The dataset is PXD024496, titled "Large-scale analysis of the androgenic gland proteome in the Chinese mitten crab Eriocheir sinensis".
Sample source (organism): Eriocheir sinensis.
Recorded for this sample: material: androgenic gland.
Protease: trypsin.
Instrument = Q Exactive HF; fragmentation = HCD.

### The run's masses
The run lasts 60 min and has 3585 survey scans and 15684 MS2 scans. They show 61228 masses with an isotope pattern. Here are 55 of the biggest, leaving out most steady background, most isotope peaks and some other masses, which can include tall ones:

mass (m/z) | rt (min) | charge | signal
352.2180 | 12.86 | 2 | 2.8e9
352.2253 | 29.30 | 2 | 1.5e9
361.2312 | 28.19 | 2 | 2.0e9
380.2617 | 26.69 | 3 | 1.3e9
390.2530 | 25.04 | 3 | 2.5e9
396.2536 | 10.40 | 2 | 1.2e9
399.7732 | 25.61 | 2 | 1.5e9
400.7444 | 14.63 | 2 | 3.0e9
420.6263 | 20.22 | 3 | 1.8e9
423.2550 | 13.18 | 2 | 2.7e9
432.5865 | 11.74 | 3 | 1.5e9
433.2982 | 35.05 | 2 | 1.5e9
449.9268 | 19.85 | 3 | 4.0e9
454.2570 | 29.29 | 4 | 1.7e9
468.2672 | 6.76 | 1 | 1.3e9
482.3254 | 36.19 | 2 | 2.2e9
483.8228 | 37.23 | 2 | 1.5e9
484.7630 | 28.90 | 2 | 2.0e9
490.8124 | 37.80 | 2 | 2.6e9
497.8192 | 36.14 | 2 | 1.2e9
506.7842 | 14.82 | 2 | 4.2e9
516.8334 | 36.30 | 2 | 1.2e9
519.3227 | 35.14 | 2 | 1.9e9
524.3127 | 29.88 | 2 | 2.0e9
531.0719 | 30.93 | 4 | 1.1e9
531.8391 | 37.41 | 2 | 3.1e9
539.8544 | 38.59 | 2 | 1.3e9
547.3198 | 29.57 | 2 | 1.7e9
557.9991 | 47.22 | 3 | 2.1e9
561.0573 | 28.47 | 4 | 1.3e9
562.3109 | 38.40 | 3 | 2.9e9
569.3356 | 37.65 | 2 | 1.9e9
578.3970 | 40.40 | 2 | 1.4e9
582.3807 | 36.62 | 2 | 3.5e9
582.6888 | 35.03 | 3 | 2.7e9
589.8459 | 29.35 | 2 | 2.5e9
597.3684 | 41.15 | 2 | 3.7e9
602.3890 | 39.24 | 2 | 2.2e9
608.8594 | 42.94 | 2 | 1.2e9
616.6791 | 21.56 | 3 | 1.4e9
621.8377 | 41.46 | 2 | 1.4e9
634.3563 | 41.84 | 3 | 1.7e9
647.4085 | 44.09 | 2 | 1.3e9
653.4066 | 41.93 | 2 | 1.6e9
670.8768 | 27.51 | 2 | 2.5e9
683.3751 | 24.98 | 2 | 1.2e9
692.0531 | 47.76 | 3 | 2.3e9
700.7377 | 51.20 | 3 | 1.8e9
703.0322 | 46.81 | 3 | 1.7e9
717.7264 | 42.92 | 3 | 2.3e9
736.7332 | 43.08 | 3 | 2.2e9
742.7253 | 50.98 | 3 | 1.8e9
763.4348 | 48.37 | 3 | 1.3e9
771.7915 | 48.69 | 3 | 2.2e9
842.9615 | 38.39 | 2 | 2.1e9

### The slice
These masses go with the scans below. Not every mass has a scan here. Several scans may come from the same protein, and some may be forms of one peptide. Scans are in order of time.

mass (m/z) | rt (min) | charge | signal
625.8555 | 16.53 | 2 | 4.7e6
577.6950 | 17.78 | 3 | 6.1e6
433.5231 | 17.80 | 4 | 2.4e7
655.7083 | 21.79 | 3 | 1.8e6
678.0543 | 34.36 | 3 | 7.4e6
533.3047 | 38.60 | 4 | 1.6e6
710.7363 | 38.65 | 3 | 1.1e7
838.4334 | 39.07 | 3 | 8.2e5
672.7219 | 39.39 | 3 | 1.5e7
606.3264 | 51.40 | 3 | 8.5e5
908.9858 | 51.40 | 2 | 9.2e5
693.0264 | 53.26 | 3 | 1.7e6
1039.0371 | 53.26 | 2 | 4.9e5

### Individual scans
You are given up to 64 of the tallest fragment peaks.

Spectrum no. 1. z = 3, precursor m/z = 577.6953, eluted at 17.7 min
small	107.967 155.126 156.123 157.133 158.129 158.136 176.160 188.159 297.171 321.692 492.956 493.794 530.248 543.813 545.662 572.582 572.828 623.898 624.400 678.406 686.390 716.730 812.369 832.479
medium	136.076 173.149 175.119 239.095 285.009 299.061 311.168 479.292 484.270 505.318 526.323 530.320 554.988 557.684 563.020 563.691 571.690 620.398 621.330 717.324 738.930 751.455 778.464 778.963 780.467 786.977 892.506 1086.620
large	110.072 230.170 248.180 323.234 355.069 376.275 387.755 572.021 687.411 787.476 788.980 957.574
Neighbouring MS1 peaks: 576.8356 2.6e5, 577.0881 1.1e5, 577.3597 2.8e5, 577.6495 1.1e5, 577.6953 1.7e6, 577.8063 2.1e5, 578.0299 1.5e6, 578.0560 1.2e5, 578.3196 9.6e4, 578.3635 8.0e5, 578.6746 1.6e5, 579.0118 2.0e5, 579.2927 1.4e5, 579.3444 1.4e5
Interpreted peaks: y1+ = 376.275; y3++ = 323.234; y4++ = 387.755; y6++ = 493.794; b5+ = 957.574; b5++ = 479.292; b6+ = 1086.620; b6++ = 543.813; b8++ = 678.406; prec-H2O+++ = 571.690; prec-NH3+++ = 572.021; cleaved tag = 230.170
Interpretation: [+229.1629]-GK[+229.1629]TPDEIRK[+229.1629] 85%
Protein: S-phase kinase-associated protein 1 (I6LKV1, Eriocheir sinensis)

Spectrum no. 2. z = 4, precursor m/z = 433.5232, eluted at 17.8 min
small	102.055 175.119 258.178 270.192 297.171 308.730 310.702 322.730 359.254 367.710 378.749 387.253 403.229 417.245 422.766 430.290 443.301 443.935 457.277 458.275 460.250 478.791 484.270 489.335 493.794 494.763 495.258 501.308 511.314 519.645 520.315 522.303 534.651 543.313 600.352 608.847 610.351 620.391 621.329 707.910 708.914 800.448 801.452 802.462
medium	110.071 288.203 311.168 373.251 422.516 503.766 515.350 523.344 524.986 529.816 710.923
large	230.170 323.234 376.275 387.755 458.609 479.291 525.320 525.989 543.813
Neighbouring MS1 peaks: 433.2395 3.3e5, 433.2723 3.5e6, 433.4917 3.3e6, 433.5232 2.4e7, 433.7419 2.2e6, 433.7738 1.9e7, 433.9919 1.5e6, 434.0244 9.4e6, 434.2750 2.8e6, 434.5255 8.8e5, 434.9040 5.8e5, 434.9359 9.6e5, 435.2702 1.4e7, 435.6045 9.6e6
Same neutral mass as scan 1, at another charge and at about the same time. The peaks in common include scan 1's b5++, b6++, y1+, y3++, y4++ and y6++.
Interpreted peaks: y1+ = 376.275; y3++ = 323.234; y4++ = 387.755; y6++ = 493.794; b2++ = 322.730; b3++ = 373.251; b5++ = 479.291; b6++ = 543.813; b7++ = 600.352; y2-NH3+ = 515.350; y2-NH3++ = 258.178; y4-H2O++ = 378.749; IR internal = 270.192; immonium E = 102.055; cleaved tag = 230.170
Interpretation: [+229.1629]-GK[+229.1629]TPDEIRK[+229.1629] 98%
Protein: S-phase kinase-associated protein 1 (I6LKV1, Eriocheir sinensis)

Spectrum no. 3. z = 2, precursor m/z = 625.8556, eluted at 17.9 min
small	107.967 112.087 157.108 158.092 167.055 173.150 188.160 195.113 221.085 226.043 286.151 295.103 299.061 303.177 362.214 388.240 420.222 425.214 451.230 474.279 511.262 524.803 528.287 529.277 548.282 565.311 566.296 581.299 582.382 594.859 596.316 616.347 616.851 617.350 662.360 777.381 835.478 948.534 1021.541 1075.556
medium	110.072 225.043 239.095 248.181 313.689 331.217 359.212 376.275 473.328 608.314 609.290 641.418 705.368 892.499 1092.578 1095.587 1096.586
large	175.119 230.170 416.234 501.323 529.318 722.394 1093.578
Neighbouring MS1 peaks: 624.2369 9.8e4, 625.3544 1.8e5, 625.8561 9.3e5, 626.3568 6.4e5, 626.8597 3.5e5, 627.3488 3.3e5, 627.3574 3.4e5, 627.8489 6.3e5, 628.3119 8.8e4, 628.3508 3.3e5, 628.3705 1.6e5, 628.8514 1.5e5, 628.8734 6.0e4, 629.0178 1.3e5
Interpreted peaks: y1+ = 175.119; y2+ = 303.177; y4+ = 528.287; y6+ = 722.394; y7+ = 835.478; y8+ = 892.499; b1+ = 359.212; b2+ = 416.234; b3+ = 529.318; b7+ = 948.534; y1-H2O+ = 157.108; y1-NH3+ = 158.092; y2-NH3+ = 286.151; y4-NH3+ = 511.262; y5-NH3+ = 608.314; y6-NH3+ = 705.368; a1+ = 331.217; a2+ = 388.240; a3+ = 501.323; prec-H2O++ = 616.851; PP internal = 195.113; PPPQ internal = 420.222; PPQQ internal = 451.230; PPPQQ internal = 548.282; immonium R-NH3 = 112.087; cleaved tag = 230.170; prec-H2O++ M+1 = 617.350
Interpretation: [+229.1629]-EGIPPPQQR 99%
Protein: Ubiquitin-like protein NEDD8 (NEDD8, A0A3T0JLT4, Eriocheir sinensis)

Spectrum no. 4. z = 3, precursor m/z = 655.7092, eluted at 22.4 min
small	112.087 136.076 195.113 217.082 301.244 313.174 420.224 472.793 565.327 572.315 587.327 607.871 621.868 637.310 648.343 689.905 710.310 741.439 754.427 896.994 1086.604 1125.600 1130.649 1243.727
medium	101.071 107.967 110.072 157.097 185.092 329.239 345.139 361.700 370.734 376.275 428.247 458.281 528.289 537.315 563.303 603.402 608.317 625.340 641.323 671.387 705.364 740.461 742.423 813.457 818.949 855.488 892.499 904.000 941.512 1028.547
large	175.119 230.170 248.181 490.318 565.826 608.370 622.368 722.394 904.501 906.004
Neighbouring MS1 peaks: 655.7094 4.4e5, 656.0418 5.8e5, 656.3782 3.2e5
Compared with scan 3, the neutral mass is about 714.41 Da heavier. The peaks in common include scan 3's y1+, y4+, y6+ and y8+. Moved by the same mass: that scan's b2+ to 1130.649 (b6+ here), b3+ to 1243.727 (b7+ here).
Interpreted peaks: y1+ = 175.119; y4+ = 528.289; y5+ = 625.340; y5++ = 313.174; y6+ = 722.394; y6++ = 361.700; y8+ = 892.499; y10++ = 689.905; y11++ = 754.427; y12++ = 818.949; b1+ = 329.239; b2+ = 458.281; b3+ = 587.327; b4++ = 472.793; b5++ = 537.315; b6+ = 1130.649; b6++ = 565.826; b7+ = 1243.727; b7++ = 622.368; y5-NH3+ = 608.317; y6-NH3+ = 705.364; a1+ = 301.244; PP internal = 195.113; PPPQ internal = 420.224; immonium Q = 101.071; immonium R-NH3 = 112.087; cleaved tag = 230.170
Interpretation: [+229.1629]-VEEK[+229.1629]EGIPPPQQR 99%
Protein: Ubiquitin-like protein NEDD8 (NEDD8, A0A3T0JLT4, Eriocheir sinensis)

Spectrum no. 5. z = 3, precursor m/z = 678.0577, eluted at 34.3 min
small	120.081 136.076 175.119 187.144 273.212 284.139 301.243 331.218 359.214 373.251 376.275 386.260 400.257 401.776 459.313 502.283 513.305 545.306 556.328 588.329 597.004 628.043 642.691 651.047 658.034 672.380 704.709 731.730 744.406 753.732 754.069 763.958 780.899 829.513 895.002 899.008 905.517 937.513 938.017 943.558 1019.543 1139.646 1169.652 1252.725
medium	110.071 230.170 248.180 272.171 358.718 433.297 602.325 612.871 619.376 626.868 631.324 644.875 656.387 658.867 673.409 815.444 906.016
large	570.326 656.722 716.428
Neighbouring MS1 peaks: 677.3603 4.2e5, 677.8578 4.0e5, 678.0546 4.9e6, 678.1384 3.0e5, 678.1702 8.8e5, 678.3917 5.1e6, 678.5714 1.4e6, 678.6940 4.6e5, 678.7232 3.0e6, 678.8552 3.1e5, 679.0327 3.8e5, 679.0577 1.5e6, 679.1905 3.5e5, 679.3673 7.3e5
Interpreted peaks: y1+ = 376.275; y2+ = 433.297; y3+ = 619.376; y4+ = 716.428; y4++ = 358.718; y5+ = 829.513; y6+ = 943.558; y8+ = 1169.652; y9++ = 763.958; b1+ = 359.214; b5++ = 545.306; b6++ = 602.325; b7++ = 658.867; b6-CH4SO+ = 1139.646; b7-CH4SO+ = 1252.725; a1+ = 331.218; prec-CH4SO+++ = 656.722; prec-NH3+++ = 672.380; cleaved tag = 230.170
Interpretation: [+229.1629]-EM[+15.9949]K[+229.1629]PENIPWGK[+229.1629] 99%
Protein: Glyceraldehyde-3-phosphate dehydrogenase (D7RF64, Eriocheir sinensis)

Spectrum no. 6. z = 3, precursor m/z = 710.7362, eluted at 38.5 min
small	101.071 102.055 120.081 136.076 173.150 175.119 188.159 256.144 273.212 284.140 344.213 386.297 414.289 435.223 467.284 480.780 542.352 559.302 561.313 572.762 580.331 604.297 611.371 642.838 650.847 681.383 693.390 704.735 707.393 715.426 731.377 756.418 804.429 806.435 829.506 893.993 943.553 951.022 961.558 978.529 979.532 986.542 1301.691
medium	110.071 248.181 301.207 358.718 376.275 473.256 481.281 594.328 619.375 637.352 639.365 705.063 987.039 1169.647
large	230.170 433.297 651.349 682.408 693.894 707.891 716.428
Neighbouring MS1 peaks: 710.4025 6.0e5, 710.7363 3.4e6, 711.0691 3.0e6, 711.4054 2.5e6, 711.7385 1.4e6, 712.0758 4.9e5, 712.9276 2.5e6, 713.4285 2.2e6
Against scan 5, this peptide measures about 98.04 Da heavier. Recurring here: scan 5's y1+, y2+, y3+, y4+, y4++, y5+, y6+ and y8+. Moved by the same mass, divided by the ion's charge: that scan's b5++ to 594.328 (b6++ here), b6++ to 651.349 (b7++ here), b7++ to 707.891 (b8++ here).
Interpreted peaks: y1+ = 376.275; y2+ = 433.297; y3+ = 619.375; y4+ = 716.428; y4++ = 358.718; y5+ = 829.506; y6+ = 943.553; y8+ = 1169.647; y11++ = 893.993; b1+ = 344.213; b2+ = 473.256; b3+ = 604.297; b4+ = 961.558; b4++ = 481.281; b6++ = 594.328; b7+ = 1301.691; b7++ = 651.349; b8++ = 707.891; b9++ = 756.418; b7-NH3++ = 642.838; prec-H2O+++ = 704.735; prec-NH3+++ = 705.063; PW-CO internal = 256.144; PW internal = 284.140; immonium E = 102.055; cleaved tag = 230.170
Interpretation: [+229.1629]-NEMK[+229.1629]PENIPWGK[+229.1629] 99%
Protein: Glyceraldehyde-3-phosphate dehydrogenase (D7RF64, Eriocheir sinensis)

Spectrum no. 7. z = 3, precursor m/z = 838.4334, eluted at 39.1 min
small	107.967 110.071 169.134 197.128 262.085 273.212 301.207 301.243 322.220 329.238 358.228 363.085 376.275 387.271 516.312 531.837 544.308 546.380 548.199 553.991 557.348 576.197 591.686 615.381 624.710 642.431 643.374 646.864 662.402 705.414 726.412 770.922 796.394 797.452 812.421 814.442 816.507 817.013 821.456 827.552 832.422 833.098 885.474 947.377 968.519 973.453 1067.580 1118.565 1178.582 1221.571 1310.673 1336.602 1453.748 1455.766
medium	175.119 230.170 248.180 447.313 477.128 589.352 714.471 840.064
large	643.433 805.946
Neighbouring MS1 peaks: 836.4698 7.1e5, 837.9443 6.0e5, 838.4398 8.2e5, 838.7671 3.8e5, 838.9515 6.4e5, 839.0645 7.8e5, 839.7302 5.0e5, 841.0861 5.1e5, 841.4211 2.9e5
Interpreted peaks: y1+ = 175.119; y8+ = 973.453; y10+ = 1221.571; y11+ = 1336.602; b4+ = 705.414; b5++ = 531.837; b6++ = 589.352; b7++ = 646.864; b9++ = 770.922; prec-H2O+++ = 832.422; cleaved tag = 230.170
Interpretation: [+229.1629]-TFNIK[+229.1629]N[+0.9840]DFTPSEEEQVR 70%
Protein: S-phase kinase-associated protein 1 (I6LKV1, Eriocheir sinensis), if the peptide is right

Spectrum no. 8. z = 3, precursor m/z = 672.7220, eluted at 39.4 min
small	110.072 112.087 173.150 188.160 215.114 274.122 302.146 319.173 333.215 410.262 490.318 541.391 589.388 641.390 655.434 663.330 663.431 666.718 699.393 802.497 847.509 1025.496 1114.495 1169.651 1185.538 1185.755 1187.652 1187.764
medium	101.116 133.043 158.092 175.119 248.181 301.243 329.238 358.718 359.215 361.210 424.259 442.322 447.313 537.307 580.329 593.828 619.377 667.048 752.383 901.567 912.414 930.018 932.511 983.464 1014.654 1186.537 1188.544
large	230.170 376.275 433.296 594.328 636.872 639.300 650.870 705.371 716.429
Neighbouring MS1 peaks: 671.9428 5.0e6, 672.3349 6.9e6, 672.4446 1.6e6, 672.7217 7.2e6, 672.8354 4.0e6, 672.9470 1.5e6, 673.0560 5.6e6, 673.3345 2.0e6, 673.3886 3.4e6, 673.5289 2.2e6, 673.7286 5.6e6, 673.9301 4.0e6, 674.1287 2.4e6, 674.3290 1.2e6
Compared with scan 5, the neutral mass is about 16.01 Da lighter. The peaks in common include scan 5's b1+, y1+, y2+, y3+, y4+, y4++ and y8+. Moved by the same mass, divided by the ion's charge: that scan's b5++ to 537.307, b6++ to 594.328, b7++ to 650.870.
Interpreted peaks: y1+ = 376.275; y2+ = 433.296; y3+ = 619.377; y4+ = 716.429; y4++ = 358.718; y8+ = 1169.651; b1+ = 359.215; b3+ = 847.509; b3++ = 424.259; b5++ = 537.307; b6+ = 1187.652; b6++ = 594.328; b7++ = 650.870; b8++ = 699.393; prec-H2O+++ = 666.718; prec-NH3+++ = 667.048; cleaved tag = 230.170
Interpretation: [+229.1629]-EMK[+229.1629]PENIPWGK[+229.1629] 99%
Protein: Glyceraldehyde-3-phosphate dehydrogenase (D7RF64, Eriocheir sinensis)

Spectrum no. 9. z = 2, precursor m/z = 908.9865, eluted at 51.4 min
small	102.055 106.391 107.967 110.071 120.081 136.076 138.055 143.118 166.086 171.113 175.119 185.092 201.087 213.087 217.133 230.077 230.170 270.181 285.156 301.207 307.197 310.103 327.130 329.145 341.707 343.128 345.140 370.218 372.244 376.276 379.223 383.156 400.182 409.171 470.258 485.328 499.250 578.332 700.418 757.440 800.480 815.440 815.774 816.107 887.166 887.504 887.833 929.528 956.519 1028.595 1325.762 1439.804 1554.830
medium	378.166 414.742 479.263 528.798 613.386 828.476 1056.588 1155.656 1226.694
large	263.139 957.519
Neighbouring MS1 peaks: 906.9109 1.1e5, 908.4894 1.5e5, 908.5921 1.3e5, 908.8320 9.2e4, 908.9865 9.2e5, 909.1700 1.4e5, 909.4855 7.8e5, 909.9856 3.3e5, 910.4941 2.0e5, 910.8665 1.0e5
Interpreted peaks: y1+ = 166.086; y2+ = 263.139; y3+ = 378.166; b1+ = 301.207; b2+ = 372.244; b3+ = 485.328; b4+ = 613.386; b5+ = 700.418; b6+ = 757.440; b7+ = 828.476; b8+ = 957.519; b9+ = 1056.588; b10+ = 1155.656; b11+ = 1226.694; b12+ = 1325.762; b13+ = 1439.804; b14+ = 1554.830; a7+ = 800.480; a8+ = 929.528; a9+ = 1028.595; VA-CO internal = 143.118; VA internal = 171.113; DP-CO internal = 185.092; AE internal = 201.087; DP internal = 213.087; ND internal = 230.077; VVA internal = 270.181; AVN internal = 285.156; NDP internal = 327.130; VND internal = 329.145; SGAE internal = 345.140; AVND internal = 400.182; immonium E = 102.055; immonium F = 120.081; cleaved tag = 230.170
Interpretation: [+229.1629]-AALQSGAEVVAVNDPF 99%
Protein: Glyceraldehyde-3-phosphate dehydrogenase (D7RF64, Eriocheir sinensis)

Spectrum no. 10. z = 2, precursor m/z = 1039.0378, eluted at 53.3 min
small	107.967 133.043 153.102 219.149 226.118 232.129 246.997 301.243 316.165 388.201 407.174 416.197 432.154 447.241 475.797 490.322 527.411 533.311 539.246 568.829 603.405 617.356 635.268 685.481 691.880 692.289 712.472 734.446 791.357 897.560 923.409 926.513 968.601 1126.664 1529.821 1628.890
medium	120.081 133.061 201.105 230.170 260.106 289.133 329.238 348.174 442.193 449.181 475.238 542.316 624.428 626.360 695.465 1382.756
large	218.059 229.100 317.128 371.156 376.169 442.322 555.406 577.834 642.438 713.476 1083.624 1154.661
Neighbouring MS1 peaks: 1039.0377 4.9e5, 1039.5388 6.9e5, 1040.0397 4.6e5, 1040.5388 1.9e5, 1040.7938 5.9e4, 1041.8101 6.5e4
Interpreted peaks: y1+ = 133.061; y2+ = 232.129; y4+ = 449.181; y8+ = 923.409; b1+ = 329.238; b2+ = 442.322; b3+ = 555.406; b4+ = 642.438; b5+ = 713.476; b7+ = 897.560; b8+ = 968.601; b9+ = 1083.624; b10+ = 1154.661; b12+ = 1382.756; b13+ = 1529.821; b14+ = 1628.890; y4-NH3+ = 432.154; b4-H2O+ = 624.428; b5-H2O+ = 695.465; a1+ = 301.243; a3+ = 527.411; a5+ = 685.481; a10+ = 1126.664; PM-CO internal = 201.105; C[+57.0215]G internal = 218.059; PM internal = 229.100; VC[+57.0215] internal = 260.106; VC[+57.0215]G internal = 317.128; PSAD internal = 371.156; PMF internal = 376.169; FVC[+57.0215] internal = 407.174; VC[+57.0215]GV internal = 416.197; PSADA internal = 442.193; PMFV internal = 475.238; PSADAP internal = 539.246; PMFVC[+57.0215] internal = 635.268; PMFVC[+57.0215]G internal = 692.289; immonium F = 120.081; immonium C(cam) = 133.043; cleaved tag = 230.170
Interpretation: [+229.1629]-VIISAPSADAPMFVC[+57.0215]GVN 99%
Protein: Glyceraldehyde-3-phosphate dehydrogenase (D7RF64, Eriocheir sinensis)

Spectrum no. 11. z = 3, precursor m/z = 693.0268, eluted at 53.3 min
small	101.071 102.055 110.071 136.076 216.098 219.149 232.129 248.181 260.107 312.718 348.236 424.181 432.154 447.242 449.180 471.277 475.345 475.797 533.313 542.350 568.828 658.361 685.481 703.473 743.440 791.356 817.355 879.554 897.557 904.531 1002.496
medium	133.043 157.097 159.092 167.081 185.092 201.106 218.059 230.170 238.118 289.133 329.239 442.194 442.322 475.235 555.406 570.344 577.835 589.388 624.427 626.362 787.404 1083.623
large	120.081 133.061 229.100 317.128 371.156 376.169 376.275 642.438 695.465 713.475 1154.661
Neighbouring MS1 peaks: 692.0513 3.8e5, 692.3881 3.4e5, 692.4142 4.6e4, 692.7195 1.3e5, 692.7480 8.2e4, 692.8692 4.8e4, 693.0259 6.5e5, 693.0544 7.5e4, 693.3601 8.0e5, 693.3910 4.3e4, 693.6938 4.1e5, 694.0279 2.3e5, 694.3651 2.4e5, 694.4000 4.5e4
The same neutral mass as scan 10, in a different charge state and at about the same time. Recurring here: that scan's b4+, b5+, b7+, b9+, b10+, y1+, y2+ and y4+.
Interpreted peaks: y1+ = 133.061; y2+ = 232.129; y4+ = 449.180; b1+ = 329.239; b2+ = 442.322; b3+ = 555.406; b4+ = 642.438; b5+ = 713.475; b7+ = 897.557; b9+ = 1083.623; b10+ = 1154.661; y4-NH3+ = 432.154; b4-H2O+ = 624.427; b5-H2O+ = 695.465; b7-H2O+ = 879.554; a5+ = 685.481; GV internal = 157.097; PS-H2O internal = 167.081; PS internal = 185.092; PM-CO internal = 201.106; C[+57.0215]G internal = 218.059; PM internal = 229.100; VC[+57.0215] internal = 260.107; VC[+57.0215]G internal = 317.128; PSAD internal = 371.156; PMF internal = 376.169; PSADA internal = 442.194; PMFV internal = 475.235; immonium F = 120.081; immonium C(cam) = 133.043; cleaved tag = 230.170
Interpretation: [+229.1629]-VIISAPSADAPMFVC[+57.0215]GVN 99%
Protein: Glyceraldehyde-3-phosphate dehydrogenase (D7RF64, Eriocheir sinensis)

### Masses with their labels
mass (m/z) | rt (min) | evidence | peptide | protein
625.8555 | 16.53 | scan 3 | [+229.1629]-EGIPPPQQR | NEDD8
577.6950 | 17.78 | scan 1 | [+229.1629]-GK[+229.1629]TPDEIRK[+229.1629] | S-phase kinase-associated protein 1 (I6LKV1)
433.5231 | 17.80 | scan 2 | [+229.1629]-GK[+229.1629]TPDEIRK[+229.1629] | S-phase kinase-associated protein 1 (I6LKV1)
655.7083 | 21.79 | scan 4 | [+229.1629]-VEEK[+229.1629]EGIPPPQQR | NEDD8
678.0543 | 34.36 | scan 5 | [+229.1629]-EM[+15.9949]K[+229.1629]PENIPWGK[+229.1629] | Glyceraldehyde-3-phosphate dehydrogenase (D7RF64)
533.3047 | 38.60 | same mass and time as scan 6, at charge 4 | [+229.1629]-NEMK[+229.1629]PENIPWGK[+229.1629] | Glyceraldehyde-3-phosphate dehydrogenase (D7RF64)
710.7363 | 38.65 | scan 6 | [+229.1629]-NEMK[+229.1629]PENIPWGK[+229.1629] | Glyceraldehyde-3-phosphate dehydrogenase (D7RF64)
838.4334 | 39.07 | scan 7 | [+229.1629]-TFNIK[+229.1629]N[+0.9840]DFTPSEEEQVR (uncertain) | S-phase kinase-associated protein 1 (I6LKV1), if the peptide is right
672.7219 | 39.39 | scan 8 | [+229.1629]-EMK[+229.1629]PENIPWGK[+229.1629] | Glyceraldehyde-3-phosphate dehydrogenase (D7RF64)
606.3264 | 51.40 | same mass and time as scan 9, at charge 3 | [+229.1629]-AALQSGAEVVAVNDPF | Glyceraldehyde-3-phosphate dehydrogenase (D7RF64)
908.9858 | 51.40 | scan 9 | [+229.1629]-AALQSGAEVVAVNDPF | Glyceraldehyde-3-phosphate dehydrogenase (D7RF64)
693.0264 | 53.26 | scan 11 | [+229.1629]-VIISAPSADAPMFVC[+57.0215]GVN | Glyceraldehyde-3-phosphate dehydrogenase (D7RF64)
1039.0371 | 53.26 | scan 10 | [+229.1629]-VIISAPSADAPMFVC[+57.0215]GVN | Glyceraldehyde-3-phosphate dehydrogenase (D7RF64)

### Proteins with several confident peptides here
- Scans 3 and 4: 2 peptides of Ubiquitin-like protein NEDD8 (NEDD8, A0A3T0JLT4, Eriocheir sinensis). These scans cover residues 30-42 of its 80 residues.
- Scans 5, 6, 8, 9, 10 and 11: 4 peptides of Glyceraldehyde-3-phosphate dehydrogenase (D7RF64, Eriocheir sinensis). These scans cover residues 19-34, 75-86 and 116-133 of its 333 residues.